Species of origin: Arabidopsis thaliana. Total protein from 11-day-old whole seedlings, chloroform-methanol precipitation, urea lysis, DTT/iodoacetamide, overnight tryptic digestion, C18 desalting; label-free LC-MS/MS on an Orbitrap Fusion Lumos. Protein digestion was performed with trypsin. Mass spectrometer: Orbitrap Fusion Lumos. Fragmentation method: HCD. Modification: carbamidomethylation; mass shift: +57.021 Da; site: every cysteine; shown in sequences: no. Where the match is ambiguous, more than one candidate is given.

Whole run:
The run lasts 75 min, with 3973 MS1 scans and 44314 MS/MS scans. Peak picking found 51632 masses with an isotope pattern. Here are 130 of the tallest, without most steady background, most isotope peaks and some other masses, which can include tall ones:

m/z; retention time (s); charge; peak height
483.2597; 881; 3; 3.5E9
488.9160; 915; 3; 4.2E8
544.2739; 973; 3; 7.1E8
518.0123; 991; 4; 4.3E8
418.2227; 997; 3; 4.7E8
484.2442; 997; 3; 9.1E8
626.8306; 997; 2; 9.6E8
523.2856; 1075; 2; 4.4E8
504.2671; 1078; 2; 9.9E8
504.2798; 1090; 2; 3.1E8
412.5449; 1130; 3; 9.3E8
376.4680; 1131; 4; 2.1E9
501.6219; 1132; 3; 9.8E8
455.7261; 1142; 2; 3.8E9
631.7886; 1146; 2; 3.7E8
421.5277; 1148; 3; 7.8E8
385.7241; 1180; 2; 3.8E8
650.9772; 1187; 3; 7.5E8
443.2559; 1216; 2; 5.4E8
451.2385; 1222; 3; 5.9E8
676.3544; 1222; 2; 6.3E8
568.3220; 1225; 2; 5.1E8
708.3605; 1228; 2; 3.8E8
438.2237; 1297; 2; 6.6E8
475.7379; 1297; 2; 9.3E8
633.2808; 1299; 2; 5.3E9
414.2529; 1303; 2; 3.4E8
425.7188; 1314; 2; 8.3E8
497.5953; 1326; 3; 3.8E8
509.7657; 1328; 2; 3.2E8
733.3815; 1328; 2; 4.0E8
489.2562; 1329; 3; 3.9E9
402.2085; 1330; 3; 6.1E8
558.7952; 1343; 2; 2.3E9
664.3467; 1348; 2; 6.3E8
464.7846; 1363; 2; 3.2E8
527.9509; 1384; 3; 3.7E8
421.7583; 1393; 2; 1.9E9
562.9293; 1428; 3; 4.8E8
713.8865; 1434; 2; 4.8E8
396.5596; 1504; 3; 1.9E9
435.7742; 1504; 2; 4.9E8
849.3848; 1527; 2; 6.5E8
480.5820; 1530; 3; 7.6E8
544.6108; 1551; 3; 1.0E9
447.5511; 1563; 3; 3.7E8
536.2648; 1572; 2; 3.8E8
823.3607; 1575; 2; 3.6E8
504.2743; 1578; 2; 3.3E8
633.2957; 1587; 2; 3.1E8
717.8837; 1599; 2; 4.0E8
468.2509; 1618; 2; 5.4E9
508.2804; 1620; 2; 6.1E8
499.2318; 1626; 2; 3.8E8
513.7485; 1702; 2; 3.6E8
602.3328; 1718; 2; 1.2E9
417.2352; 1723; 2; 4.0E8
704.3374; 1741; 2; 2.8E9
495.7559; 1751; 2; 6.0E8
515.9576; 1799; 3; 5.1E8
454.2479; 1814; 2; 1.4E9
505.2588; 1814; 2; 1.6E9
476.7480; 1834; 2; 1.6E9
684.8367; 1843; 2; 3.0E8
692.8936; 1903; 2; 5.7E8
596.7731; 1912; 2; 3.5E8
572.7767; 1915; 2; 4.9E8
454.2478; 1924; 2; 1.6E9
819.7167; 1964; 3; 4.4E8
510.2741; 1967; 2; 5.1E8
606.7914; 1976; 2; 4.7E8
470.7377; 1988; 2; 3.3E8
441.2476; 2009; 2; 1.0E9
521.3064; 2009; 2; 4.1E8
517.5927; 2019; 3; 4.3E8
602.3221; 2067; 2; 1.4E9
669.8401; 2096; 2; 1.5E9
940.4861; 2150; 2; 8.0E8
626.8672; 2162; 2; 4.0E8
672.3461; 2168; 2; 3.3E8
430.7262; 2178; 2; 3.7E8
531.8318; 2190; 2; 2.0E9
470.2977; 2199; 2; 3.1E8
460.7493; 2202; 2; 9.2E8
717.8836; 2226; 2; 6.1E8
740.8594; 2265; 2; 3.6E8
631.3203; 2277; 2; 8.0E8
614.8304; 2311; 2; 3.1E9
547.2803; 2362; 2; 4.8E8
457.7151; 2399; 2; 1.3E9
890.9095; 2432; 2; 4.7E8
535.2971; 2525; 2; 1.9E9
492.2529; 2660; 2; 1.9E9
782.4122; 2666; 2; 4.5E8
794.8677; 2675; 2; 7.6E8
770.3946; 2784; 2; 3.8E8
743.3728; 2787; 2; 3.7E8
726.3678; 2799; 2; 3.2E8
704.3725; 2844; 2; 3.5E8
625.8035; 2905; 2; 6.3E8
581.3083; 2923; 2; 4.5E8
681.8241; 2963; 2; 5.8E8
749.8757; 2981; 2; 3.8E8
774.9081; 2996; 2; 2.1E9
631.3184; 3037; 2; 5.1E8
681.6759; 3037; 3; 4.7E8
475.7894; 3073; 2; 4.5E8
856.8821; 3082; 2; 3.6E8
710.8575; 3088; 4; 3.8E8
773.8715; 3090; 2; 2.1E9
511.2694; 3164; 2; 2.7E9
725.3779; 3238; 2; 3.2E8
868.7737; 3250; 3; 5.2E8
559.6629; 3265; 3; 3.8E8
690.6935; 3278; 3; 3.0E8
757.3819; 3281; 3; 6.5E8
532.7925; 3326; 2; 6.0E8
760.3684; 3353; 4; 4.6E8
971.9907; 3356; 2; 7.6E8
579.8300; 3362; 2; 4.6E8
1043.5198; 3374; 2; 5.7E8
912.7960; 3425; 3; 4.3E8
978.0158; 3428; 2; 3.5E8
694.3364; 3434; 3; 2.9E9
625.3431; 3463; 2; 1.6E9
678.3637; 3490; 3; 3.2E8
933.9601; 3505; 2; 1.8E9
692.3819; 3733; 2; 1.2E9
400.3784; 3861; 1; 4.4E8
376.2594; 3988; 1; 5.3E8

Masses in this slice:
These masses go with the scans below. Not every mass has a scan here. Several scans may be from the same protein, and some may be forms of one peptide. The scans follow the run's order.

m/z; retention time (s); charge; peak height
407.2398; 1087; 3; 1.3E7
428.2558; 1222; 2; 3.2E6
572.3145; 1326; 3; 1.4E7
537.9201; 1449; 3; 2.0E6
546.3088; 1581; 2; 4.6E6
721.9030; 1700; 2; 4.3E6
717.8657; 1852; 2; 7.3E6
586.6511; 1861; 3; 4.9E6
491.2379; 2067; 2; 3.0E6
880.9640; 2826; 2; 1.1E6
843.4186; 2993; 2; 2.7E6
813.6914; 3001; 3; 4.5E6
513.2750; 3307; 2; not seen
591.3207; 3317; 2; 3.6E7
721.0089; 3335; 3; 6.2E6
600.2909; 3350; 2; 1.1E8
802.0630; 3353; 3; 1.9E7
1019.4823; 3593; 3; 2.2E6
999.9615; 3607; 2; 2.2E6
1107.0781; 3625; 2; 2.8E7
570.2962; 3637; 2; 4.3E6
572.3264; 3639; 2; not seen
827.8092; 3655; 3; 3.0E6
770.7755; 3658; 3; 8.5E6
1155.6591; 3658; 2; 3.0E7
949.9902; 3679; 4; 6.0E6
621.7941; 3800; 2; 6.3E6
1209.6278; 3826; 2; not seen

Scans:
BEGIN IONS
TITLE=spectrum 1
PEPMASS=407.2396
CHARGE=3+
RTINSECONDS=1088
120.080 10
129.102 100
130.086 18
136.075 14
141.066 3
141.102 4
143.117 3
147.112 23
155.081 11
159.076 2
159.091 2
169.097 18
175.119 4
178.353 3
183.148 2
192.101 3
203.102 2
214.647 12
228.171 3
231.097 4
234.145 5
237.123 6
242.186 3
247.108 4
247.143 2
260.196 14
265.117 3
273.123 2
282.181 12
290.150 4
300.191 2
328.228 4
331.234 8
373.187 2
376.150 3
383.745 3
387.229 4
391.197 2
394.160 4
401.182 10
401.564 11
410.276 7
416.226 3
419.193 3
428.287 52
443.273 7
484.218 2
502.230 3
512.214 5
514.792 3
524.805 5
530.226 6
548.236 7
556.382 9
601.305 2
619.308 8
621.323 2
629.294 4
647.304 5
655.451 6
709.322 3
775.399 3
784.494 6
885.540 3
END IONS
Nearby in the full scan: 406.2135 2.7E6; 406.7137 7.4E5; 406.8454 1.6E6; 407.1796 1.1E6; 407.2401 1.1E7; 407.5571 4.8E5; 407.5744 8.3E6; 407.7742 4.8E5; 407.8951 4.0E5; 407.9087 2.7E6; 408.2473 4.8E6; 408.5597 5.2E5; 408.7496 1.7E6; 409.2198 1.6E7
Assigned peaks:
y1: 147.11
y2: 260.20
y3: 331.23
y4: 428.29
y4(2+): 214.65
y5: 556.38
y6: 655.45
y6(2+): 328.23
y7: 784.49
y8: 885.54
y8(2+): 443.27
y9(2+): 524.81
y1-H2O: 129.10
y1-NH3: 130.09
y2-H2O: 242.19
y4-H2O: 410.28
y7-H2O(2+): 383.75
b3-NH3: 419.19
b4-NH3: 548.24
b5-NH3: 647.30
b6-NH3: 775.40
p-NH3(3+): 401.56
PA-CO internal: 141.10
PA internal: 169.10
TE-CO internal: 203.10
VK internal: 228.17
TE internal: 231.10
YT-CO internal: 237.12
YT-H2O internal: 247.11
YT internal: 265.12
PAL internal: 282.18
YTE-H2O internal: 376.15
YTE internal: 394.16
immonium Y: 136.08
Leading candidate: [+43.0058]-KYTEVKPALK
Assignment confidence: highly likely, 90%

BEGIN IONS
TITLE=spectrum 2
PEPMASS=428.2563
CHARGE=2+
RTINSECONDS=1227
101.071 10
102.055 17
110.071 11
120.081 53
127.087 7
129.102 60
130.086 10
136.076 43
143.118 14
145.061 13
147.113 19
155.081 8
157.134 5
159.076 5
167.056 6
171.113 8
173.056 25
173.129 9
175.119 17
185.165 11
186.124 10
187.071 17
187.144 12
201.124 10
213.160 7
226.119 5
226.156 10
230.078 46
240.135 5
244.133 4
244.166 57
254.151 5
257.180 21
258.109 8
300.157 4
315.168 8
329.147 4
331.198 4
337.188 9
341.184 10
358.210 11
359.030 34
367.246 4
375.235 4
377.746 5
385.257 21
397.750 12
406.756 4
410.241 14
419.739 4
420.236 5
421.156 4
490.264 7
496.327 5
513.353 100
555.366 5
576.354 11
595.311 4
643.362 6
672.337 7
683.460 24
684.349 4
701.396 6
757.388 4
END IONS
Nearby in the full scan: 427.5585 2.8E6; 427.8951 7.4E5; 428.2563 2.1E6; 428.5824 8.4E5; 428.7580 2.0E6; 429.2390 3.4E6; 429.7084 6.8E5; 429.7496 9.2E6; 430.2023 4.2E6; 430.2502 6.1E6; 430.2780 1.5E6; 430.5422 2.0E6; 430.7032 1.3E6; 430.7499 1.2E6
Assigned peaks:
y1: 147.11
y4: 513.35
y4(2+): 257.18
y6: 683.46
b1: 173.06
b2: 230.08
y1-H2O: 129.10
y1-NH3: 130.09
y4-NH3: 496.33
a1: 145.06
a3: 315.17
PLR internal: 367.25
immonium E: 102.06
Leading candidate: [+43.0058]-EGLPLRK
Assignment confidence: highly likely, 90%

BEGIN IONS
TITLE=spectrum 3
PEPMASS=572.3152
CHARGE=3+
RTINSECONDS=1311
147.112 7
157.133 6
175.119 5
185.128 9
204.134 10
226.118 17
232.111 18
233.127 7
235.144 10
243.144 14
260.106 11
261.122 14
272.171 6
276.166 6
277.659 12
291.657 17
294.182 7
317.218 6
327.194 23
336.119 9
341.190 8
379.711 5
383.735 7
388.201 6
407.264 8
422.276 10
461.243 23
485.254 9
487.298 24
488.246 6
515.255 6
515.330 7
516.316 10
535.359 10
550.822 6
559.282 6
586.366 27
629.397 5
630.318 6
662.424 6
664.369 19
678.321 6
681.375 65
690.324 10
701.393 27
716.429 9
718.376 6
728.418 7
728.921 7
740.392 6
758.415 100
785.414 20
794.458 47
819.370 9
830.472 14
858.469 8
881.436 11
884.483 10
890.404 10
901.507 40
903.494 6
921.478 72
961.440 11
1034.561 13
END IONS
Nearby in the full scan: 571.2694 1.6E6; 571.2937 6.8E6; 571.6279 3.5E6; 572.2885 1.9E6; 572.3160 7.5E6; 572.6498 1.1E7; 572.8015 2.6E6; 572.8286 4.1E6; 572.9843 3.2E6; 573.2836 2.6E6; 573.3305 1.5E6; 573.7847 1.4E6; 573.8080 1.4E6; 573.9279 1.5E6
Assigned peaks:
y1: 147.11
y4: 487.30
y5: 586.37
y6: 701.39
y7: 758.42
y7(2+): 379.71
y8: 921.48
y8(2+): 461.24
y9: 1034.56
y12(2+): 664.37
y13(2+): 728.42
b2: 260.11
b3: 388.20
b4: 485.25
b5(2+): 291.66
b6: 681.38
b6(2+): 341.19
b7: 794.46
a2: 232.11
PPV internal: 294.18
YGD internal: 336.12
PPVI internal: 407.26
VKPP internal: 422.28
y13(2+)+i: 728.92
Leading candidate: CVKPPVIYGDVSRPK
Assignment confidence: almost certain, 99%
Looks chimeric with: ALAAEMAPDTR (2+), giving y1 175.12, b2 185.13, y2 276.17, y4 488.25, y5 559.28, y6 690.32, y7 819.37, y8 890.40, y9 961.44

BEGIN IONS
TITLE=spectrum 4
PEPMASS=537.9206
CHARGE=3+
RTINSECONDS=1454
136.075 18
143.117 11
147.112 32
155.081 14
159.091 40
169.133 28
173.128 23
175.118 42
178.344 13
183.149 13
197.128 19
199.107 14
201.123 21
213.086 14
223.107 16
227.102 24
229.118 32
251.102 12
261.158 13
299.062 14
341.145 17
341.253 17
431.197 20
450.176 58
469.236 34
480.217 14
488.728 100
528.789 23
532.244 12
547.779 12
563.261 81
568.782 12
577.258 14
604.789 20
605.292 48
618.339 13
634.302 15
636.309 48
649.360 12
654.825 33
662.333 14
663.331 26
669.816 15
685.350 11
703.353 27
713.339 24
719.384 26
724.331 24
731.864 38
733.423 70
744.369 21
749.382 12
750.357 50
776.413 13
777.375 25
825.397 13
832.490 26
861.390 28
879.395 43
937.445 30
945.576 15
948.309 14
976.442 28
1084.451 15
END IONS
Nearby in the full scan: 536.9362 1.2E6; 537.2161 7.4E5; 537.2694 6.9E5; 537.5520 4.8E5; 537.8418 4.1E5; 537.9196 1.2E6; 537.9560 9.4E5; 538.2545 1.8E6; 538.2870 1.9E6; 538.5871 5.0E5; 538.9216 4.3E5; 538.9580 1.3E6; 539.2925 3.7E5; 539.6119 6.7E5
Assigned peaks:
y1: 147.11
y5: 618.34
y6: 719.38
y8: 937.45
y8(2+): 469.24
y10(2+): 568.78
y11(2+): 634.30
y12(2+): 669.82
y13(2+): 713.34
b13-H2O(2+): 724.33
p-NH3(3+): 532.24
immonium W: 159.09
Leading candidate: WSAMAQSMTSRPMK
Assignment confidence: almost certain, 99%

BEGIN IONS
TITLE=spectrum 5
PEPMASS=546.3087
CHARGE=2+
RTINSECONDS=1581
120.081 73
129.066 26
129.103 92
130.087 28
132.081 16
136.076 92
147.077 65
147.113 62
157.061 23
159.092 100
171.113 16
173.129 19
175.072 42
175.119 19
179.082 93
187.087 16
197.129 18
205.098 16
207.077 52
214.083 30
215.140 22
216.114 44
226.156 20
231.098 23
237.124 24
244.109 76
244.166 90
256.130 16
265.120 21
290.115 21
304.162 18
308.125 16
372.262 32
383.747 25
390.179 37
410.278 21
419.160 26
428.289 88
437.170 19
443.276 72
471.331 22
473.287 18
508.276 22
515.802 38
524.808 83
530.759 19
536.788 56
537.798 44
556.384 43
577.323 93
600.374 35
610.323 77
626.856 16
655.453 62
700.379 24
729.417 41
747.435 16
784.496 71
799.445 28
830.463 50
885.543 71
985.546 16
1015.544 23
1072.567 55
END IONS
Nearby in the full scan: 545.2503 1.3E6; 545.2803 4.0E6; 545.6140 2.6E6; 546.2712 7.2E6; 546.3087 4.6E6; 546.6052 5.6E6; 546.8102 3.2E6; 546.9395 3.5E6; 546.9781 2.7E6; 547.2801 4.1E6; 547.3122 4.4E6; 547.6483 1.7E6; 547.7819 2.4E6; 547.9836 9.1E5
Against scan 1, this peptide measures about 128.09 Da lighter. Shared peaks include scan 1's y1, y4, y5, y6, y7, y8 and y8(2+).
Assigned peaks:
y1: 147.11
y4: 428.29
y5: 556.38
y6: 655.45
y7: 784.50
y8: 885.54
y8(2+): 443.28
b1: 207.08
b2: 308.13
b3: 437.17
y1-H2O: 129.10
y1-NH3: 130.09
y4-H2O: 410.28
y7-H2O(2+): 383.75
b2-H2O: 290.12
b3-H2O: 419.16
a1: 179.08
p-NH3(2+): 537.80
immonium Y: 136.08
Leading candidate: [+43.0058]-YTEVKPALK
Assignment confidence: highly likely, 85%

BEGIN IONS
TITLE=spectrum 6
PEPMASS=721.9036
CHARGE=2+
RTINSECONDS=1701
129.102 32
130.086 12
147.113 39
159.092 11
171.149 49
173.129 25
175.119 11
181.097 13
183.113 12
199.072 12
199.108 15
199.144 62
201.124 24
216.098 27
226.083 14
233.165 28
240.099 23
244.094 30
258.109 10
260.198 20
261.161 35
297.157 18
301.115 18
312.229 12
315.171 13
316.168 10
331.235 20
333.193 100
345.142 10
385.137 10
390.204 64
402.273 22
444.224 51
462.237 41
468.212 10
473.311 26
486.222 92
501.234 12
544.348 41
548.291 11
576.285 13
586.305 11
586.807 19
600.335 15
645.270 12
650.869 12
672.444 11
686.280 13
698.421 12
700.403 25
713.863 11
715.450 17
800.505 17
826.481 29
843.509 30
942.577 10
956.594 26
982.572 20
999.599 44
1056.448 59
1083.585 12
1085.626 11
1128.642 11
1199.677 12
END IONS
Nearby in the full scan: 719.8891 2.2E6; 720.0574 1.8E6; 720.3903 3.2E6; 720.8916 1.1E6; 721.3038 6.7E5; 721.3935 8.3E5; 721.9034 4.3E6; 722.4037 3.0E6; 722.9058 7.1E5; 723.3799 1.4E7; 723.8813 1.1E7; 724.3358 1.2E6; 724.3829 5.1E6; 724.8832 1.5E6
Assigned peaks:
y1: 147.11
y2: 260.20
y3: 331.24
y4: 402.27
y5: 473.31
y6: 544.35
y7: 715.45
y8: 843.51
y9: 942.58
y10: 999.60
y11: 1128.64
b2: 201.12
b3: 315.17
b5: 501.23
y1-H2O: 129.10
y1-NH3: 130.09
y7-NH3: 698.42
y8-NH3: 826.48
y10-NH3: 982.57
b2-H2O: 183.11
b3-H2O: 297.16
a2: 173.13
NEG internal: 301.12
TNE internal: 345.14
Leading candidate: VTNEGVQK[+43.0058]AAAALK
Assignment confidence: highly likely, 90%

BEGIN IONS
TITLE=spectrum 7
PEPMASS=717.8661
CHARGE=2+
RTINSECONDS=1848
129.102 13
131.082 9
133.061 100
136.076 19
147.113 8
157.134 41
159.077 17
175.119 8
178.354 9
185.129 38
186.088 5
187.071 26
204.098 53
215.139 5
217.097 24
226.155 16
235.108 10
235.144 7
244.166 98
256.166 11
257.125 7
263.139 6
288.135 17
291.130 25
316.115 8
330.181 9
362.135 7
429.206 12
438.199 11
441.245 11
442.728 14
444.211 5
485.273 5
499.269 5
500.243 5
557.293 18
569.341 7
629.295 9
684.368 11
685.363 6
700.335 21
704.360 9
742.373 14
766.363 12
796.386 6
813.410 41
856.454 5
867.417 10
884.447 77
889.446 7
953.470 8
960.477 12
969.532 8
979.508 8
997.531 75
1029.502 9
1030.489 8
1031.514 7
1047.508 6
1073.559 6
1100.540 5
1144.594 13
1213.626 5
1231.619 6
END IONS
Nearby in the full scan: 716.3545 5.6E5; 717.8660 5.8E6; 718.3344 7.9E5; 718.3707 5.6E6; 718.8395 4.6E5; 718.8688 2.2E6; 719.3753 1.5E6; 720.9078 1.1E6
Assigned peaks:
y1: 133.06
y2: 204.10
y3: 291.13
y4: 438.20
b2: 185.13
b3: 256.17
b5: 441.25
b6: 569.34
b7: 684.37
b8: 813.41
b9: 884.45
b9(2+): 442.73
b10: 997.53
b10(2+): 499.27
b11: 1144.59
y2-H2O: 186.09
y2-NH3: 187.07
b8-NH3: 796.39
b9-NH3: 867.42
b12-H2O: 1213.63
a2: 157.13
a9: 856.45
a10: 969.53
SA-CO internal: 131.08
SA internal: 159.08
FS-H2O internal: 217.10
FS internal: 235.11
AGQ internal: 257.13
DEA internal: 316.12
GQKD internal: 429.21
KDEA internal: 444.21
Leading candidate: ALAGQKDEALFSAN
Assignment confidence: almost certain, 99%

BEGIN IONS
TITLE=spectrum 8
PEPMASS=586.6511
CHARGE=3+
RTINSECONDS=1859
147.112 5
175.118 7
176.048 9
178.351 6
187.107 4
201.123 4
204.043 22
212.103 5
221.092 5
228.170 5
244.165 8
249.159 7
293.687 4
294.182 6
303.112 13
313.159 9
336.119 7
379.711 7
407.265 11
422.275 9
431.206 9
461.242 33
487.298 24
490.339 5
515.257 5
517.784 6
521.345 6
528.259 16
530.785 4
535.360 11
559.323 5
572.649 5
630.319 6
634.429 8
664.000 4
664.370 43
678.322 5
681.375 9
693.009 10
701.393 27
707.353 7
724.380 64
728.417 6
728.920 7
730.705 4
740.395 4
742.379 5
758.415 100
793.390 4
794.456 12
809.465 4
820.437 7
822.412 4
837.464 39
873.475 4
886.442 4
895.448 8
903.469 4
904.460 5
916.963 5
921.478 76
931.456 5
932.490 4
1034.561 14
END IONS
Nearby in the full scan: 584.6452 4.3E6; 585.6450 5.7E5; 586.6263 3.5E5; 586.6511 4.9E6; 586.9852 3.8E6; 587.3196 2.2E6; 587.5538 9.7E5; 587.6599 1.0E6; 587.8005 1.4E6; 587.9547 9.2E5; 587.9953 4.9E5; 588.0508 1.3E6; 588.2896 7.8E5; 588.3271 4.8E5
Against scan 3, this peptide measures about 43.01 Da heavier. Shared peaks include that scan's y6, y7, y7(2+), y8, y8(2+), y9, y12(2+) and y13(2+). Shifted by that mass, divided by the ion's charge: scan 3's b2 to 303.11, b3 to 431.21, b4 to 528.26, b5(2+) to 313.16, b6 to 724.38.
Assigned peaks:
y1: 147.11
y2: 244.17
y4: 487.30
y5(2+): 293.69
y6: 701.39
y7: 758.42
y7(2+): 379.71
y8: 921.48
y8(2+): 461.24
y9: 1034.56
y9(2+): 517.78
y12(2+): 664.37
y13(2+): 728.42
b1: 204.04
b2: 303.11
b3: 431.21
b4: 528.26
b5(2+): 313.16
b6: 724.38
b7: 837.46
y8-H2O: 903.47
b6-NH3: 707.35
b7-NH3: 820.44
a1: 176.05
a7: 809.47
VS internal: 187.11
YG internal: 221.09
VK internal: 228.17
PPV internal: 294.18
YGD internal: 336.12
PPVI internal: 407.27
VKPP internal: 422.28
y13(2+)+i: 728.92
Leading candidate: [+43.0058]-CVKPPVIYGDVSRPK
Assignment confidence: highly likely, 90%

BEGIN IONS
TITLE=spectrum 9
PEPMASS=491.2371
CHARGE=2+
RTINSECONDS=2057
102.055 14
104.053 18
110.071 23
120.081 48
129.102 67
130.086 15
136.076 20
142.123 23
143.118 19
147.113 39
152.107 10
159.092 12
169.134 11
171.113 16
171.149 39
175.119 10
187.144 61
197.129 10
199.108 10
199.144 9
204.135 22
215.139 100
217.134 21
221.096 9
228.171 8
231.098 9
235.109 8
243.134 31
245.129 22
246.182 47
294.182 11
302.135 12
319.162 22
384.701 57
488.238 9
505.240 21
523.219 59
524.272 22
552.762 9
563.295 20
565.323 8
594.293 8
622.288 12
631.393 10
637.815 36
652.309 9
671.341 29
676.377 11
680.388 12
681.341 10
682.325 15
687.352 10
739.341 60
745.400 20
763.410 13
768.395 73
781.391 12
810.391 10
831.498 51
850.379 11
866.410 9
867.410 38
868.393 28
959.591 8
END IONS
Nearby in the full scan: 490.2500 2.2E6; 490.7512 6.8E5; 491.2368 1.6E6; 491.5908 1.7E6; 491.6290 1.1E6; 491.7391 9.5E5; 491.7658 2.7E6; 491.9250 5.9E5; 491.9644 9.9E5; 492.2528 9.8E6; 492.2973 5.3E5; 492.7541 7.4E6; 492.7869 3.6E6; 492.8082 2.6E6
Assigned peaks:
y1: 147.11
y2: 204.14
y3: 319.16
y4: 505.24
y5: 652.31
y6: 739.34
y7: 868.39
b2: 243.13
y1-H2O: 129.10
y1-NH3: 130.09
y3-NH3: 302.14
y7-H2O: 850.38
a2: 215.14
immonium E: 102.06
immonium F: 120.08
immonium W: 159.09
Leading candidate: LESFWDGK
Assignment confidence: almost certain, 99%

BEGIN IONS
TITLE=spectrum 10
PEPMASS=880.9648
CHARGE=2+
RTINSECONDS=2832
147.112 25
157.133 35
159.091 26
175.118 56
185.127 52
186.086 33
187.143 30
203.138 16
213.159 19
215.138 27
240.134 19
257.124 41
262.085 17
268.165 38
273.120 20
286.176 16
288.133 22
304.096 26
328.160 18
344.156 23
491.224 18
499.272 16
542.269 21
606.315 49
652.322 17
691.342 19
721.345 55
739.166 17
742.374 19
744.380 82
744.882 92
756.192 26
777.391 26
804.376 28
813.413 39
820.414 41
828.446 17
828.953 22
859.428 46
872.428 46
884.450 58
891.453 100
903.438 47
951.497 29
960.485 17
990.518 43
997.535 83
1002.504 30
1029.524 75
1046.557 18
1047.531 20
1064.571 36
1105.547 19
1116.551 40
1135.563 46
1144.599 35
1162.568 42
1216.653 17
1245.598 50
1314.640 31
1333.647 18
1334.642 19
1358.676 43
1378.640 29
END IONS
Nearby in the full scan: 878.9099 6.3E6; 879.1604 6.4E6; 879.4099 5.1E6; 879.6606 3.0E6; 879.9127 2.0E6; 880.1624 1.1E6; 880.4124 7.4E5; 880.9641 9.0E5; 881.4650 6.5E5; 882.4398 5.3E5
Relative to scan 7, the neutral mass is about 326.20 Da heavier. Shared peaks include that scan's b2, b8, b9, b10, b10(2+) and b11.
Assigned peaks:
y2: 203.14
b2: 185.13
b8: 813.41
b9: 884.45
b10: 997.54
b10(2+): 499.27
b11: 1144.60
b15(2+): 744.38
y15-NH3(2+): 744.88
a2: 157.13
AGQ internal: 257.12
SAN internal: 273.12
ANAA internal: 328.16
SANA internal: 344.16
Leading candidate: ALAGQKDEALFSANAAAL
Assignment confidence: highly likely, 85%

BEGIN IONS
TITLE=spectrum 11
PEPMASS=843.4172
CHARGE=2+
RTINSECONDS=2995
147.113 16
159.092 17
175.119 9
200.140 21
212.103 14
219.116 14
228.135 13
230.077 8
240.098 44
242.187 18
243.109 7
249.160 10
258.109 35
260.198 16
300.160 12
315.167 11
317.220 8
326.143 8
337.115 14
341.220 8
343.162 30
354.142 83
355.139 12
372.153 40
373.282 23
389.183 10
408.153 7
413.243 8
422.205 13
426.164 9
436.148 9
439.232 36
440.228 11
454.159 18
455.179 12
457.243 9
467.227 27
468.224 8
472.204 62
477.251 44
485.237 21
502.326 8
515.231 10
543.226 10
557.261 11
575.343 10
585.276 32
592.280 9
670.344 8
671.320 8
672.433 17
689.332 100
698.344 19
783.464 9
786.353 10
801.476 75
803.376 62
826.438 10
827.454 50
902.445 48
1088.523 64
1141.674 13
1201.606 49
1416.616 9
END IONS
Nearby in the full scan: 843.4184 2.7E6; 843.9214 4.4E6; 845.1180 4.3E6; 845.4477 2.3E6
Assigned peaks:
y1: 147.11
y2: 260.20
y3: 317.22
y4: 477.25
y5: 592.28
y6: 689.33
y7: 803.38
y8: 902.45
y9: 1088.52
y10: 1201.61
b2: 258.11
b3: 372.15
b4: 485.24
y2-H2O: 242.19
y6-H2O: 671.32
y7-NH3: 786.35
b2-H2O: 240.10
b3-H2O: 354.14
b4-H2O: 467.23
a4: 457.24
NI-CO internal: 200.14
NP internal: 212.10
NI internal: 228.14
QN internal: 243.11
NIL internal: 341.22
PDCGL internal: 543.23
immonium W: 159.09
Leading candidate: EQNILWVNPDCGLK
Assignment confidence: almost certain, 99%

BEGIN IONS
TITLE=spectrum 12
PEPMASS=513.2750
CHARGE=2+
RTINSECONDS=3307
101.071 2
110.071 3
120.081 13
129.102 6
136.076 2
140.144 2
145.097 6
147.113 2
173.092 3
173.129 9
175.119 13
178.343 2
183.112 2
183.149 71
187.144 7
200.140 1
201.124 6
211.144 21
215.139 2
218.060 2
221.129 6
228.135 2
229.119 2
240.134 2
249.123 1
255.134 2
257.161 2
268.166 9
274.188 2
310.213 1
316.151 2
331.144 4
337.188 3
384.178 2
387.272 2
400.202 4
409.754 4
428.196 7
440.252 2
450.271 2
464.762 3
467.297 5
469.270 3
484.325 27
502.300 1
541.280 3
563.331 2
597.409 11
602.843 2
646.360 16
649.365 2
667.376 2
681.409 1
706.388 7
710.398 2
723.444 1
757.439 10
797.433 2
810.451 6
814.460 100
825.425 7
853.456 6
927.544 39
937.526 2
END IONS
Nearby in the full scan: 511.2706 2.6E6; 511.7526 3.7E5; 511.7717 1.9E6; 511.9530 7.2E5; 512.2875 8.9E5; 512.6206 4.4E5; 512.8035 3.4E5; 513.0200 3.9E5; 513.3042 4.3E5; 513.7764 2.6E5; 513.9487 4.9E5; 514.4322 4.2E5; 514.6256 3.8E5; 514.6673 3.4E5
Assigned peaks:
y1: 175.12
y2: 274.19
y3: 387.27
y4: 502.30
y5: 649.37
y6: 706.39
y7: 853.46
b2: 173.09
y2-NH3: 257.16
a2: 145.10
immonium F: 120.08
Leading candidate: TAFGFDLVR
Assignment confidence: highly likely, 90%

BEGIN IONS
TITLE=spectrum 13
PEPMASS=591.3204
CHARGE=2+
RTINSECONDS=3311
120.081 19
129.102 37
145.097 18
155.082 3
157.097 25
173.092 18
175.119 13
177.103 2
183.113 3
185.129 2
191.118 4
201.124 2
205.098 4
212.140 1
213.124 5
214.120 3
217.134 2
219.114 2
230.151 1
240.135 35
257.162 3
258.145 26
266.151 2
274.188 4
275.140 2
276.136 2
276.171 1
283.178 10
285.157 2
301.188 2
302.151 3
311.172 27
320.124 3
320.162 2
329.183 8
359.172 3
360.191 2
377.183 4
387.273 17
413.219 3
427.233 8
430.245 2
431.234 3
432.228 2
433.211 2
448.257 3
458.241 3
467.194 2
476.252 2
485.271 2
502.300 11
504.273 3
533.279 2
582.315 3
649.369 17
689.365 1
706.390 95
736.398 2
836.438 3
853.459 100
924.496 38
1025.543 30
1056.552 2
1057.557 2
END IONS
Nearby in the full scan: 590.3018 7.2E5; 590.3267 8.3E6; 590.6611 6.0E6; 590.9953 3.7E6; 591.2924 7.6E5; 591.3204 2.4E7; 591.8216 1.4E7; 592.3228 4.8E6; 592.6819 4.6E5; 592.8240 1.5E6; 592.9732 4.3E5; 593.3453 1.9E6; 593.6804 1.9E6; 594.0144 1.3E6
Compared with scan 12, this peptide measures about 156.09 Da heavier. Recurring here: scan 12's y1, y2, y3, y4, y5, y6 and y7. Shifted by that mass: scan 12's b2 to 329.18 (b4 here).
Assigned peaks:
y1: 175.12
y2: 274.19
y3: 387.27
y4: 502.30
y5: 649.37
y6: 706.39
y7: 853.46
y7(2+): 427.23
y8: 924.50
y9: 1025.54
b2: 157.10
b3: 258.15
b4: 329.18
b5: 476.25
y2-NH3: 257.16
y4-NH3: 485.27
y6-NH3: 689.37
y7-NH3: 836.44
y9-H2O(2+): 504.27
b3-H2O: 240.14
b4-H2O: 311.17
b5-H2O: 458.24
a2: 129.10
a3: 230.15
a4: 301.19
a5: 448.26
p-H2O(2+): 582.32
TA-CO internal: 145.10
TA-H2O internal: 155.08
TA internal: 173.09
FG-CO internal: 177.10
VT-H2O internal: 183.11
AF-CO internal: 191.12
VT internal: 201.12
FG internal: 205.10
AF internal: 219.11
AFG internal: 276.14
TAF-H2O internal: 302.15
GFD internal: 320.12
TAF internal: 320.16
TAFG internal: 377.18
GFDL internal: 433.21
FGFD internal: 467.19
immonium F: 120.08
Leading candidate: GVTAFGFDLVR
Assignment confidence: almost certain, 99%

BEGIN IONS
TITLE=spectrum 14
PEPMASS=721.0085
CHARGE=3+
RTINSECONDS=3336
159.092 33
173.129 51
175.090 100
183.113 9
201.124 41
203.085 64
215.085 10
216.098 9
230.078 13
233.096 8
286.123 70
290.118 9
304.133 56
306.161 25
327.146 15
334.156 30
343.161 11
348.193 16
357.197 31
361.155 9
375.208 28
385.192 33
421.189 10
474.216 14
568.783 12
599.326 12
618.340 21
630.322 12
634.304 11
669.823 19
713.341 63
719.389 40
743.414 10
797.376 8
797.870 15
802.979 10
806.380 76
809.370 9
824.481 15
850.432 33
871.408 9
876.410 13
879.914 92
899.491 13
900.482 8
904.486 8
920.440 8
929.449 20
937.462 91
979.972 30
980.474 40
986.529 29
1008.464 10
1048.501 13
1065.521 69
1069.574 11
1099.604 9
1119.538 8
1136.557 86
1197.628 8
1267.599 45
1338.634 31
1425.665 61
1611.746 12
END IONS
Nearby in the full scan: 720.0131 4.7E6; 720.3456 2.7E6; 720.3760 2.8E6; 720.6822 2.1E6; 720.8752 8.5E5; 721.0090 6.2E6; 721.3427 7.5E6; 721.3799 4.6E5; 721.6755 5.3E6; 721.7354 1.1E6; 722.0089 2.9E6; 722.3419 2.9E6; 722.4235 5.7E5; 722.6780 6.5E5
Compared with scan 4, the neutral mass is about 549.26 Da heavier. Recurring here: that scan's y5, y6, y8, y10(2+), y11(2+), y12(2+) and y13(2+).
Assigned peaks:
y3: 375.21
y5: 618.34
y6: 719.39
y7: 850.43
y8: 937.46
y9: 1065.52
y10: 1136.56
y10(2+): 568.78
y11: 1267.60
y11(2+): 634.30
y12: 1338.63
y12(2+): 669.82
y13: 1425.67
y13(2+): 713.34
y14: 1611.75
y14(2+): 806.38
y15(2+): 879.91
y16(2+): 929.45
y17(2+): 979.97
b2: 203.09
b3: 304.13
y3-H2O: 357.20
y8-NH3: 920.44
y9-NH3: 1048.50
y10-NH3: 1119.54
y14-H2O(2+): 797.38
y14-NH3(2+): 797.87
b3-H2O: 286.12
b4-H2O: 385.19
b8-H2O: 876.41
a2: 175.09
TV-CO internal: 173.13
TV-H2O internal: 183.11
TV internal: 201.12
MT-H2O internal: 215.09
QS internal: 216.10
MT internal: 233.10
SAM internal: 290.12
FW-CO internal: 306.16
FW internal: 334.16
TVF internal: 348.19
SAMA internal: 361.16
FWS internal: 421.19
immonium W: 159.09
y17(2+)+i: 980.47
Leading candidate: AMTVFWSAMAQSMTSRPMK
Assignment confidence: almost certain, 99%

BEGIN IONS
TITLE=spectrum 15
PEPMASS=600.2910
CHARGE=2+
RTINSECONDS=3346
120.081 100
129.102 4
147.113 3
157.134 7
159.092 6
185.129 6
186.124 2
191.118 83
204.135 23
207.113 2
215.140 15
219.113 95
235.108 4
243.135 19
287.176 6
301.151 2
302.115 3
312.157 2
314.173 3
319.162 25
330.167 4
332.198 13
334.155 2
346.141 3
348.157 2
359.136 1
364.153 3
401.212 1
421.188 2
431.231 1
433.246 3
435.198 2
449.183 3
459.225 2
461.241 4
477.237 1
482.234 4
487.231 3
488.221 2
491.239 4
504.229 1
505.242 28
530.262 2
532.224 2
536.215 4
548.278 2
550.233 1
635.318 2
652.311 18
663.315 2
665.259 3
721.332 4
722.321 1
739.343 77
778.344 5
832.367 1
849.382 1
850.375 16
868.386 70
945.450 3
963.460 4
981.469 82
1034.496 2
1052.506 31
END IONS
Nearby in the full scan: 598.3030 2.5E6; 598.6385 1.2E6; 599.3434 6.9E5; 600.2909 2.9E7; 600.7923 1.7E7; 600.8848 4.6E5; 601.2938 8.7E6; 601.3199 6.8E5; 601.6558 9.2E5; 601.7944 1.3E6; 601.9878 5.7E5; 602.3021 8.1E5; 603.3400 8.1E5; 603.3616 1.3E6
Relative to scan 9, this peptide measures about 218.11 Da heavier. The peaks in common include scan 9's y1, y2, y3, y4, y5, y6 and y7. Shifted by that mass: scan 9's b2 to 461.24 (b4 here).
Assigned peaks:
y1: 147.11
y2: 204.14
y3: 319.16
y4: 505.24
y5: 652.31
y6: 739.34
y7: 868.39
y8: 981.47
y8(2+): 491.24
y9: 1052.51
b2: 219.11
b3: 332.20
b4: 461.24
b5: 548.28
y1-H2O: 129.10
y2-H2O: 186.12
y3-H2O: 301.15
y4-H2O: 487.23
y4-NH3: 488.22
y6-H2O: 721.33
y6-NH3: 722.32
y7-H2O: 850.38
y8-H2O: 963.46
y8-H2O(2+): 482.23
y9-H2O: 1034.50
b5-H2O: 530.26
a2: 191.12
a4: 433.25
AL-CO internal: 157.13
AL internal: 185.13
SF-CO internal: 207.11
LE-CO internal: 215.14
SF internal: 235.11
LE internal: 243.14
WD internal: 302.12
LES-H2O internal: 312.16
ALE internal: 314.17
LES internal: 330.17
FW internal: 334.16
ESF-H2O internal: 346.14
WDG internal: 359.14
ESF internal: 364.15
SFW internal: 421.19
FWD internal: 449.18
LESF internal: 477.24
SFWD internal: 536.22
ESFW internal: 550.23
immonium F: 120.08
immonium W: 159.09
Leading candidate: FALESFWDGK
Assignment confidence: almost certain, 99%

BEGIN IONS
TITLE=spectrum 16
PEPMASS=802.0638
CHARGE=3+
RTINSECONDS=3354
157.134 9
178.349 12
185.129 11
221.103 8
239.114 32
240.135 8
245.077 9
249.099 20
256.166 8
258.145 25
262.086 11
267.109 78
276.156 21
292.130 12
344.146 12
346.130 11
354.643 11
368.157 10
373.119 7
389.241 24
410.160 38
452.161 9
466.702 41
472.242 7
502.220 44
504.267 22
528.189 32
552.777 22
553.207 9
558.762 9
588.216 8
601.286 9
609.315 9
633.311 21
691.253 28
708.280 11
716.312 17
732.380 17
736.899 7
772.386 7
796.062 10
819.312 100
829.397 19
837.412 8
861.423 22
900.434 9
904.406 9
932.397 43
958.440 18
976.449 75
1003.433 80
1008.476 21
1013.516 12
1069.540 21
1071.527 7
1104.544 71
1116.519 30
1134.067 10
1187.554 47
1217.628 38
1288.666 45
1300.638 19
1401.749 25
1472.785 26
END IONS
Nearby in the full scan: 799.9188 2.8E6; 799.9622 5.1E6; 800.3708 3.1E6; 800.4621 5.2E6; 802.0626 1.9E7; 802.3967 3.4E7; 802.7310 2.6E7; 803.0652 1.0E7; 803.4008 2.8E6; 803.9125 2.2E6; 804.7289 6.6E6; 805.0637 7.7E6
Assigned peaks:
y2: 276.16
y3: 389.24
y4: 504.27
y5: 633.31
y6: 732.38
y7: 861.42
y8: 976.45
y9: 1104.54
y9(2+): 552.78
y10: 1217.63
y10(2+): 609.32
y11: 1288.67
y12: 1401.75
y13: 1472.79
y13(2+): 736.90
y18(2+): 1069.54
y19(2+): 1134.07
b2: 267.11
b3: 368.16
b4: 528.19
b5: 691.25
b5(2+): 346.13
b6: 819.31
b6(2+): 410.16
b7: 932.40
b7(2+): 466.70
b8: 1003.43
b8(2+): 502.22
b9: 1116.52
b9(2+): 558.76
b10: 1187.55
b11: 1300.64
b13(2+): 772.39
b17(2+): 1008.48
y2-H2O: 258.15
y8-H2O: 958.44
b2-H2O: 249.10
a2: 239.11
a7: 904.41
p-H2O(3+): 796.06
IA-CO internal: 157.13
IA internal: 185.13
DE internal: 245.08
ALA internal: 256.17
TC internal: 262.09
YQ internal: 292.13
DEV internal: 344.15
CYQ internal: 452.16
KDEV internal: 472.24
TCYQ internal: 553.21
Leading candidate: HETCYQIALAIKDEVEDLEK
Assignment confidence: almost certain, 99%

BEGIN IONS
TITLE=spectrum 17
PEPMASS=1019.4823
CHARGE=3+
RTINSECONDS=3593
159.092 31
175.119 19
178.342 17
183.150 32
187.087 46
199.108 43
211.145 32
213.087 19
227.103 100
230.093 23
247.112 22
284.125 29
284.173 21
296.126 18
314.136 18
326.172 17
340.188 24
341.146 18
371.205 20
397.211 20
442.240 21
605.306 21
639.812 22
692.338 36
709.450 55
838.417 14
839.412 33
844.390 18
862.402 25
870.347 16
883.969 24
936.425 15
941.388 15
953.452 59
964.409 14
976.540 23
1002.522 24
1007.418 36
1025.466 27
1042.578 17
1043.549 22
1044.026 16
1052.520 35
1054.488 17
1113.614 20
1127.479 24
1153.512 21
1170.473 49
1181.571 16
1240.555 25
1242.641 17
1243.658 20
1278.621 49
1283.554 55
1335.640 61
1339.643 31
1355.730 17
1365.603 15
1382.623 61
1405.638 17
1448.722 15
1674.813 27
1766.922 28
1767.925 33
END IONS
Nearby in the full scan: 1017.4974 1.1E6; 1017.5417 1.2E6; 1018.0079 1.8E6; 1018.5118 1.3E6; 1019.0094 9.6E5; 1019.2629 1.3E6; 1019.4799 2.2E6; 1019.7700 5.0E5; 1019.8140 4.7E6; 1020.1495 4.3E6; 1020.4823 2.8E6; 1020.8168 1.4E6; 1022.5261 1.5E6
Assigned peaks:
y2: 284.17
y3: 371.21
y4: 442.24
y5: 605.31
y6: 692.34
y7: 839.41
y8: 953.45
y9: 1052.52
y10: 1181.57
y11: 1278.62
y11(2+): 639.81
y12: 1335.64
y13: 1448.72
y15: 1674.81
b1: 230.09
b6: 870.35
b7: 1007.42
b8: 1170.47
b9: 1283.55
b10: 1382.62
y8-NH3: 936.43
b10-NH3: 1365.60
PE-CO internal: 199.11
PE internal: 227.10
GPE internal: 284.13
VPE internal: 326.17
PEL internal: 340.19
PELG internal: 397.21
immonium W: 159.09
Leading candidate: [+43.0058]-WFDTNYHYIVPELGPEVNFSYASHK
Assignment confidence: highly likely, 85%

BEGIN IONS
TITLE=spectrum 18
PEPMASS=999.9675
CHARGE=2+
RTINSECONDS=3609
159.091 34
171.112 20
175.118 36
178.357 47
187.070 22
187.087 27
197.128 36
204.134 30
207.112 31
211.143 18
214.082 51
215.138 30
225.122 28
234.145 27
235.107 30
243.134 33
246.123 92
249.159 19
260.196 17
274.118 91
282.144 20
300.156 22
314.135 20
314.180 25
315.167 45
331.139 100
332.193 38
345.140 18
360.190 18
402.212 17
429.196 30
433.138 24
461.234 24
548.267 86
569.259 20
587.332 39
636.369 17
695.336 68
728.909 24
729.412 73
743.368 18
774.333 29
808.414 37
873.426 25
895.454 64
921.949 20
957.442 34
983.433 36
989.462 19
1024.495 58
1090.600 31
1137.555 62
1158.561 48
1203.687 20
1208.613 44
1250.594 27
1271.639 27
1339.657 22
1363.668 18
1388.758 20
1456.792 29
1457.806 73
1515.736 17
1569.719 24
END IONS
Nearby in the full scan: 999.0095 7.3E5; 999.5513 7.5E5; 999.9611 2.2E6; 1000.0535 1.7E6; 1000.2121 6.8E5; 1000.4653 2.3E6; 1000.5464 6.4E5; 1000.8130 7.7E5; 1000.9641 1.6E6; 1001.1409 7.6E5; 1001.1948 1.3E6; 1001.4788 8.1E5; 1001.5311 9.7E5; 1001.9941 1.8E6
Assigned peaks:
y1: 175.12
y7: 873.43
y10: 1158.56
y11: 1271.64
Leading candidate: YGYTGGEIGLDVYFSMAR
Assignment confidence: about even, 60%

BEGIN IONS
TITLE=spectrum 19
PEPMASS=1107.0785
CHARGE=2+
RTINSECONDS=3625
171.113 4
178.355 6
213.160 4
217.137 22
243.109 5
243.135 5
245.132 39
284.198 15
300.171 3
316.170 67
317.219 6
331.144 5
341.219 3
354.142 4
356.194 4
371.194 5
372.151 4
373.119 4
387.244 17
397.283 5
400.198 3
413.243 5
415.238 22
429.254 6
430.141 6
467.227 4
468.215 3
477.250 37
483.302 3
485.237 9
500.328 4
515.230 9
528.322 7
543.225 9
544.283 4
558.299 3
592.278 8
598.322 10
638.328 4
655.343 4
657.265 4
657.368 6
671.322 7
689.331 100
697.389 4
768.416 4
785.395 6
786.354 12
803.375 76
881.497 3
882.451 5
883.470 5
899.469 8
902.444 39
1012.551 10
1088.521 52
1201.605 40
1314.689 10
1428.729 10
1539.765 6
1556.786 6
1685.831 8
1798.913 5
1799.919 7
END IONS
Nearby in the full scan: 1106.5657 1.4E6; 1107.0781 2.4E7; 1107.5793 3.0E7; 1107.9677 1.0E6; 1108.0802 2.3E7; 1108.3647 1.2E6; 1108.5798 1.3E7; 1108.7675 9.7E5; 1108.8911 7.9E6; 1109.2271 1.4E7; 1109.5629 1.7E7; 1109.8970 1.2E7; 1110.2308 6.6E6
Against scan 11, the neutral mass is about 527.32 Da heavier. Shared peaks include scan 11's y3, y4, y5, y6, y7, y8, y9 and y10. Shifted by that mass: scan 11's b3 to 899.47 (b8 here), b4 to 1012.55 (b9 here).
Assigned peaks:
y3: 317.22
y4: 477.25
y5: 592.28
y6: 689.33
y7: 803.38
y8: 902.44
y9: 1088.52
y10: 1201.61
y11: 1314.69
y12: 1428.73
y13: 1556.79
y14: 1685.83
y15: 1798.91
b2: 245.13
b3: 316.17
b4: 415.24
b5: 528.32
b6: 657.37
b8: 899.47
b9: 1012.55
y6-H2O: 671.32
y7-NH3: 786.35
y13-NH3: 1539.77
b8-NH3: 882.45
a2: 217.14
a4: 387.24
a5: 500.33
AV internal: 171.11
VL internal: 213.16
QN internal: 243.11
LE internal: 243.14
LAV internal: 284.20
LW internal: 300.17
CGL internal: 331.14
NIL internal: 341.22
EQN-H2O internal: 354.14
QNI internal: 356.19
LEQ internal: 371.19
EQN internal: 372.15
PDC internal: 373.12
LAVL internal: 397.28
WVN internal: 400.20
AVLE internal: 413.24
PDCG internal: 430.14
LEQN internal: 485.24
PDCGL internal: 543.23
y15+i: 1799.92
Leading candidate: MLAVLEQNILWVNPDCGLK
Assignment confidence: almost certain, 99%

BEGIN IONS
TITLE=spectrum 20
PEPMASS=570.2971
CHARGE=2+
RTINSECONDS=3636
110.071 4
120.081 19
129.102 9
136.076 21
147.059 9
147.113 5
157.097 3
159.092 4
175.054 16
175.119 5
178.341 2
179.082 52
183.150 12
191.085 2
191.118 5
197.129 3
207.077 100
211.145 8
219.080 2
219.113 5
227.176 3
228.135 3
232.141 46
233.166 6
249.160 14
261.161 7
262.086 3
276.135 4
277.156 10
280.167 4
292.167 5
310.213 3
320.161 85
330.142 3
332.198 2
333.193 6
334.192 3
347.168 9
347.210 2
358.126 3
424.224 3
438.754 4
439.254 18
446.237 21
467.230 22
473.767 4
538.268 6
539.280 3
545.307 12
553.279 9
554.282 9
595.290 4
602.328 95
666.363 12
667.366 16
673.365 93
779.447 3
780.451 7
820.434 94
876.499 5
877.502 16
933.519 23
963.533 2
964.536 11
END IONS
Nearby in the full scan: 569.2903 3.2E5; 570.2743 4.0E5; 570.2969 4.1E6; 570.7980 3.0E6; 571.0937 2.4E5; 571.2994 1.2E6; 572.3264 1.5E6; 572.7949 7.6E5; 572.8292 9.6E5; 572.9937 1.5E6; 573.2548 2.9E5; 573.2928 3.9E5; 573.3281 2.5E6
Assigned peaks:
y1: 175.12
y2: 232.14
y3: 347.17
y4: 446.24
y5: 545.31
y6: 602.33
y7: 673.37
y8: 820.43
y9: 933.52
b1: 207.08
b2: 320.16
b3: 467.23
b4: 538.27
b5: 595.29
y3-NH3: 330.14
a1: 179.08
a2: 292.17
GV-CO internal: 129.10
GV internal: 157.10
FA-CO internal: 191.12
FA internal: 219.11
AGV internal: 228.14
LF-CO internal: 233.17
LF internal: 261.16
FAG internal: 276.14
LFA internal: 332.20
immonium F: 120.08
immonium Y: 136.08
Leading candidate: [+43.0058]-YLFAGVVDGR
Assignment confidence: highly likely, 90%

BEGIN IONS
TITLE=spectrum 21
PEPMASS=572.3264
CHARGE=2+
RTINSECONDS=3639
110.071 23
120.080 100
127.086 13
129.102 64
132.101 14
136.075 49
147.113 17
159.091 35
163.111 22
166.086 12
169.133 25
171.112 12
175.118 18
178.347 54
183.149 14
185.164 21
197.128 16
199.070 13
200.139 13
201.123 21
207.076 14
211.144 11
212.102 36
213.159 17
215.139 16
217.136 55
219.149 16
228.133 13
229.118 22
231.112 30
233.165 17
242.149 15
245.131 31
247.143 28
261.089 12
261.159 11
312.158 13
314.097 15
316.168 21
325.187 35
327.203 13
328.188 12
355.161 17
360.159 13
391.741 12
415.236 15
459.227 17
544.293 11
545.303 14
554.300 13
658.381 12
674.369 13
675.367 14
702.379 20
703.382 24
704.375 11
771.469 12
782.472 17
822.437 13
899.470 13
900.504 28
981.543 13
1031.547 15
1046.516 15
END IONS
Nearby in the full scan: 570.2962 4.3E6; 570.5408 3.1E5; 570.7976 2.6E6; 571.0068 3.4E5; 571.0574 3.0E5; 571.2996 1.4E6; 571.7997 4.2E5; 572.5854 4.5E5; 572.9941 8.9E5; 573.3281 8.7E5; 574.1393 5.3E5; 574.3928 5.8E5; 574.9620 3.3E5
Against scan 19, this peptide measures about 1069.50 Da lighter. Shared peaks include that scan's b2, b3, b4 and b8. Moved by the same mass: scan 19's y10 to 132.10 (y1 here).
Assigned peaks:
y1: 132.10
b2: 245.13
b3: 316.17
b4: 415.24
b8: 899.47
a2: 217.14
Leading candidate: MLAVLEQNIL
Assignment confidence: more likely than not, 65%

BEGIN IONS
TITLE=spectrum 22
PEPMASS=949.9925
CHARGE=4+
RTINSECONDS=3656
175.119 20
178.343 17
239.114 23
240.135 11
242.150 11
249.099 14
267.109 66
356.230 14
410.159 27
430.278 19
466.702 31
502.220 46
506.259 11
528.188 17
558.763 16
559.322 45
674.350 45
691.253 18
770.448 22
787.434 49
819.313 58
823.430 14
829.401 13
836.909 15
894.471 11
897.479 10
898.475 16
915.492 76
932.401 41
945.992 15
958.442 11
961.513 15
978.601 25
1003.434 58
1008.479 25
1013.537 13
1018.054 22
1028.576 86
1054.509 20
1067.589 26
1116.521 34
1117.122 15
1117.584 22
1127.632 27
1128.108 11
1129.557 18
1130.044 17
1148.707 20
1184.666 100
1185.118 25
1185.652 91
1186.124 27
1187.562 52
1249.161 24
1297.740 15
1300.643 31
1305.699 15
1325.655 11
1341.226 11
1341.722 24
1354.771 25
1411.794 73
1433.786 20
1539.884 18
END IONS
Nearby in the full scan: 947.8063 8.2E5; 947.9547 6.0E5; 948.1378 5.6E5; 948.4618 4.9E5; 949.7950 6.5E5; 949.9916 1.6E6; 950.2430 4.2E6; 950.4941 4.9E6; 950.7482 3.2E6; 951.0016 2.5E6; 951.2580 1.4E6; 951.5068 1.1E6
Compared with scan 16, this peptide measures about 1392.77 Da heavier. The peaks in common include scan 16's b7(2+), b8, b8(2+), b9, b9(2+), b10, b11 and b17(2+). Shifted by that mass, divided by the ion's charge: scan 16's y9(2+) to 1249.16 (y23(2+) here), y10(2+) to 1305.70 (y24(2+) here).
Assigned peaks:
y1: 175.12
y4: 430.28
y5: 559.32
y6: 674.35
y7: 787.43
y8: 915.49
y9: 1028.58
y11: 1184.67
y12: 1297.74
y13: 1354.77
y14: 1411.79
y15: 1539.88
y15(2+): 770.45
y19(2+): 1013.54
y22(2+): 1185.12
y23(2+): 1249.16
y24(2+): 1305.70
y25(2+): 1341.23
b2: 267.11
b4: 528.19
b5: 691.25
b6: 819.31
b6(2+): 410.16
b7: 932.40
b7(2+): 466.70
b8: 1003.43
b8(2+): 502.22
b9: 1116.52
b9(2+): 558.76
b10: 1187.56
b11: 1300.64
b14(2+): 836.91
b17(2+): 1008.48
y8-H2O: 897.48
y8-NH3: 898.48
b2-H2O: 249.10
a2: 239.11
QI internal: 242.15
KGGI internal: 356.23
y25(2+)+i: 1341.72
Leading candidate: HETCYQIALAIKDEVEDLEKGGIGVIQIDEAALR
Assignment confidence: almost certain, 99%

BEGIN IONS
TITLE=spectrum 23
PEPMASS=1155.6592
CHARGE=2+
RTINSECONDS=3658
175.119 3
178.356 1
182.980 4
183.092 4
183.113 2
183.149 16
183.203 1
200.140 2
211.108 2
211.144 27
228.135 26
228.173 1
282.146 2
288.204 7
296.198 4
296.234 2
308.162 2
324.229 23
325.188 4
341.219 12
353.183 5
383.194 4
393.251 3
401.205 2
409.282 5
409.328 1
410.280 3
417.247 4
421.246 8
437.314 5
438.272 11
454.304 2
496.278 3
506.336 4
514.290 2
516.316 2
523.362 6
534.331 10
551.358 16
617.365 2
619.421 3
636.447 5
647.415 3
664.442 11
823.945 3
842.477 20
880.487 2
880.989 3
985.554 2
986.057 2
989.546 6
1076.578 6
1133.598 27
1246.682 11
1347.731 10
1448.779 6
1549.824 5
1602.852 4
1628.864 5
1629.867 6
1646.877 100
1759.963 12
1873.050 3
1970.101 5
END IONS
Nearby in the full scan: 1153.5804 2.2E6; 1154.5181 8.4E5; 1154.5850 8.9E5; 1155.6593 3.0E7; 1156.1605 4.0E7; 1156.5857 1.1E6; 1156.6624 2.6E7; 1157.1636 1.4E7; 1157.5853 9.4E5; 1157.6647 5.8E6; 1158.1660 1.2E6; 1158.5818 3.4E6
Assigned peaks:
y1: 175.12
y2: 288.20
y3: 417.25
y4: 516.32
y5: 617.37
y7: 842.48
y8: 989.55
y9: 1076.58
y10: 1133.60
y11: 1246.68
y12: 1347.73
y13: 1448.78
y14: 1549.82
y15: 1646.88
y15(2+): 823.95
y16: 1759.96
y16(2+): 880.49
y17: 1873.05
y18: 1970.10
y18(2+): 985.55
b2: 228.14
b3: 341.22
b4: 438.27
b5: 551.36
b6: 664.44
y15-H2O: 1628.86
y15-NH3: 1629.87
b2-NH3: 211.11
b4-NH3: 421.25
b5-NH3: 534.33
b6-NH3: 647.42
a2: 200.14
a4: 410.28
a5: 523.36
a6: 636.45
LP-CO internal: 183.15
LP internal: 211.14
LPI internal: 324.23
NLP internal: 325.19
PTTT internal: 401.21
LPIL internal: 437.31
PTTTI internal: 514.29
y16(2+)+i: 880.99
y18(2+)+i: 986.06
Leading candidate: LNLPILPTTTIGSFPQTVELR
Assignment confidence: almost certain, 99%

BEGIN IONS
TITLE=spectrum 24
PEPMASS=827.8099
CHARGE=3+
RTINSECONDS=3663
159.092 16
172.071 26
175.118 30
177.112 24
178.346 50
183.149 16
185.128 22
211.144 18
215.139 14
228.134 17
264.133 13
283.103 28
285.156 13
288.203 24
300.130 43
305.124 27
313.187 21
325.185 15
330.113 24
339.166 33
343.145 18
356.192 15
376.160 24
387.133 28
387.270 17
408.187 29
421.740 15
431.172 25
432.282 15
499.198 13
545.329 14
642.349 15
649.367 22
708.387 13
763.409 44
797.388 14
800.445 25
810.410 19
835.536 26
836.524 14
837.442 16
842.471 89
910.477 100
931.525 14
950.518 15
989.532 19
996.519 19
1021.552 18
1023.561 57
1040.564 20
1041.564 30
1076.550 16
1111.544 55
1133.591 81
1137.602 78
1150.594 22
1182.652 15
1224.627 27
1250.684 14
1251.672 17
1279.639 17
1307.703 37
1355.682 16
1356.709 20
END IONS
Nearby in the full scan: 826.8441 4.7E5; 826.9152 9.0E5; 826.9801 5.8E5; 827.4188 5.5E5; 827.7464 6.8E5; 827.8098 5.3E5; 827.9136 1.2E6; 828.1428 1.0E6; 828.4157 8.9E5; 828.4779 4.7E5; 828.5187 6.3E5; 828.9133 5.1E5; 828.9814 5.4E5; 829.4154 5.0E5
Assigned peaks:
y1: 175.12
y2: 288.20
y7: 842.47
y7(2+): 421.74
y8: 989.53
y10: 1133.59
b7: 835.54
Leading candidate: K[+43.0058]LNLPILPTTTIGSFPQTVELR
Assignment confidence: less likely, 35%

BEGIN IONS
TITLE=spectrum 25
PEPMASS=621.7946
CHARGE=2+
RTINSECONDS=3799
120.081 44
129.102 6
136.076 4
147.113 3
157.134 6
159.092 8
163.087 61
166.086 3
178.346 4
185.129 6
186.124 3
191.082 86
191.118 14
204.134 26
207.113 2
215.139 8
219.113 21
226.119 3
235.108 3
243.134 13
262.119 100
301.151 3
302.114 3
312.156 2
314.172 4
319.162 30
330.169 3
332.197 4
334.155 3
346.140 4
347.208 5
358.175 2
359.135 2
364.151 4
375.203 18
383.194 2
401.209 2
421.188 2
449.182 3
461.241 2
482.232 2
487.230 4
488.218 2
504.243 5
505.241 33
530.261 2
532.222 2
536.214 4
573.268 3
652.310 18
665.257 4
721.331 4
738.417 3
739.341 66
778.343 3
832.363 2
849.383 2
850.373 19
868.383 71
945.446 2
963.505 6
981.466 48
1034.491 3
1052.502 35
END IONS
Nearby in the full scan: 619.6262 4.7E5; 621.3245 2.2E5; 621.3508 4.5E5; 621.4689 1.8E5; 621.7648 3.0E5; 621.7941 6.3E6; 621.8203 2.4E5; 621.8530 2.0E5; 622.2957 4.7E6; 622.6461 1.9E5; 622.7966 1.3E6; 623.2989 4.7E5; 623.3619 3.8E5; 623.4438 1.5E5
Against scan 15, the neutral mass is about 43.01 Da heavier. Recurring here: scan 15's y2, y3, y4, y5, y6, y7, y8 and y9. Moved by the same mass: that scan's b2 to 262.12, b3 to 375.20, b4 to 504.24.
Assigned peaks:
y1: 147.11
y2: 204.13
y3: 319.16
y4: 505.24
y5: 652.31
y6: 739.34
y7: 868.38
y8: 981.47
y9: 1052.50
b1: 191.08
b2: 262.12
b3: 375.20
b4: 504.24
y1-H2O: 129.10
y2-H2O: 186.12
y3-H2O: 301.15
y4-H2O: 487.23
y4-NH3: 488.22
y6-H2O: 721.33
y7-H2O: 850.37
y8-H2O(2+): 482.23
y9-H2O: 1034.49
b5-H2O: 573.27
a1: 163.09
a3: 347.21
AL-CO internal: 157.13
AL internal: 185.13
SF-CO internal: 207.11
LE-CO internal: 215.14
SF internal: 235.11
LE internal: 243.13
WD internal: 302.11
LES-H2O internal: 312.16
ALE internal: 314.17
LES internal: 330.17
FW internal: 334.16
ESF-H2O internal: 346.14
WDG internal: 359.14
ESF internal: 364.15
SFW internal: 421.19
FWD internal: 449.18
SFWD internal: 536.21
immonium F: 120.08
immonium W: 159.09
Leading candidate: [+43.0058]-FALESFWDGK
Assignment confidence: highly likely, 90%

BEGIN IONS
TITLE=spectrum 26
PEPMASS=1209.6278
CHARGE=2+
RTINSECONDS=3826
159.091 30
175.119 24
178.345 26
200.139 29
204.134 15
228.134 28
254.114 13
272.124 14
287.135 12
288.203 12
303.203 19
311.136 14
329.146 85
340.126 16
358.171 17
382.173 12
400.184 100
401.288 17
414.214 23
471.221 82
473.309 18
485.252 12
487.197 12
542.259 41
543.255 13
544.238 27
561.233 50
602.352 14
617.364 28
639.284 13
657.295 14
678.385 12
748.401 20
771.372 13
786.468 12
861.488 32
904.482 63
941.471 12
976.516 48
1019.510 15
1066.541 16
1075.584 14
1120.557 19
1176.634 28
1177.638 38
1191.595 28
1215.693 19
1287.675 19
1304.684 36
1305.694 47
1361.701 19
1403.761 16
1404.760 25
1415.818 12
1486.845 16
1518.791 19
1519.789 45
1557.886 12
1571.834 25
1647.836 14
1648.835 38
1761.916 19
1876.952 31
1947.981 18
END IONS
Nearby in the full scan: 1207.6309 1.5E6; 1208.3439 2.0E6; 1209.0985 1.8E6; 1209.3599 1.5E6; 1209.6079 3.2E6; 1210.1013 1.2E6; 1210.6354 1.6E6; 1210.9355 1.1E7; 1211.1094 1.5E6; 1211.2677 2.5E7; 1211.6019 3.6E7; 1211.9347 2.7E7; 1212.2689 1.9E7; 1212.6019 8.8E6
Assigned peaks:
y2: 204.13
y3: 303.20
y5: 473.31
y6: 602.35
y8: 786.47
y12: 1215.69
y14: 1415.82
y15: 1486.85
y16: 1557.89
b2: 228.13
b3: 414.21
b4: 485.25
a2: 200.14
immonium W: 159.09
Leading candidate: NIWANDFAASLSTLQALEGIVGK
Assignment confidence: highly likely, 90%

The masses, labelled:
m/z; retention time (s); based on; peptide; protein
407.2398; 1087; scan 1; [+43.0058]-KYTEVKPALK; MS1 (or a close relative)
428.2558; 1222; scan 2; [+43.0058]-EGLPLRK; MS1 (or a close relative)
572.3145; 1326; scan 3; CVKPPVIYGDVSRPK; MS1 (or a close relative)
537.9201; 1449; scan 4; WSAMAQSMTSRPMK; MS1
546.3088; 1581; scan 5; [+43.0058]-YTEVKPALK; MS1 (or a close relative)
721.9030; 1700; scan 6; VTNEGVQK[+43.0058]AAAALK; MS1
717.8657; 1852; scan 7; ALAGQKDEALFSAN; MS1
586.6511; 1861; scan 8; [+43.0058]-CVKPPVIYGDVSRPK; MS1 (or a close relative)
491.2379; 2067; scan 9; LESFWDGK; MS1 (or a close relative)
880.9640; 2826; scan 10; ALAGQKDEALFSANAAAL; MS1
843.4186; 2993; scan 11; EQNILWVNPDCGLK; MS1 (or a close relative)
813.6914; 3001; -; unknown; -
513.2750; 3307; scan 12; TAFGFDLVR; MS1 (or a close relative)
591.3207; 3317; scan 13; GVTAFGFDLVR; MS1 (or a close relative)
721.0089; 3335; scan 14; AMTVFWSAMAQSMTSRPMK; MS1
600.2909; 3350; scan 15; FALESFWDGK; MS1 (or a close relative)
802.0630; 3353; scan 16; HETCYQIALAIKDEVEDLEK; MS1 (or a close relative)
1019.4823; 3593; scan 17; [+43.0058]-WFDTNYHYIVPELGPEVNFSYASHK; MS1
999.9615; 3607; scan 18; YGYTGGEIGLDVYFSMAR (uncertain); MS1, if the peptide is right
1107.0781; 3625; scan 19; MLAVLEQNILWVNPDCGLK; MS1 (or a close relative)
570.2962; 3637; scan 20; [+43.0058]-YLFAGVVDGR; MS1 (or a close relative)
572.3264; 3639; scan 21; MLAVLEQNIL (uncertain); MS1 (or a close relative), if the peptide is right
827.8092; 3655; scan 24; K[+43.0058]LNLPILPTTTIGSFPQTVELR (only a guess); MS1 (or a close relative), if the peptide is right
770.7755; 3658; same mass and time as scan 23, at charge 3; LNLPILPTTTIGSFPQTVELR; MS1 (or a close relative)
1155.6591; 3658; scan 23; LNLPILPTTTIGSFPQTVELR; MS1 (or a close relative)
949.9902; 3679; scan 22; HETCYQIALAIKDEVEDLEKGGIGVIQIDEAALR; MS1 (or a close relative)
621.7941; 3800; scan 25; [+43.0058]-FALESFWDGK; MS1 (or a close relative)
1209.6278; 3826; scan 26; NIWANDFAASLSTLQALEGIVGK; MS1

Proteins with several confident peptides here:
- Scans 1, 2, 3, 4, 5, 6, 7, 8, 9, 10, 11, 12, 13, 14, 15, 16, 17, 19, 20, 22, 23, 25 and 26: 21 peptides of 5-methyltetrahydropteroyltriglutamate--homocysteine methyltransferase 1 (MS1, O50008). These scans cover residues 19-28, 112-136, 260-270, 287-319, 367-384, 393-406, 427-447, 522-555, 577-617, 718-736 and 739-748 of its 765 residues. 14 of the peptides could also come from a close relative. Scans 18, 21 and 24 may belong here too.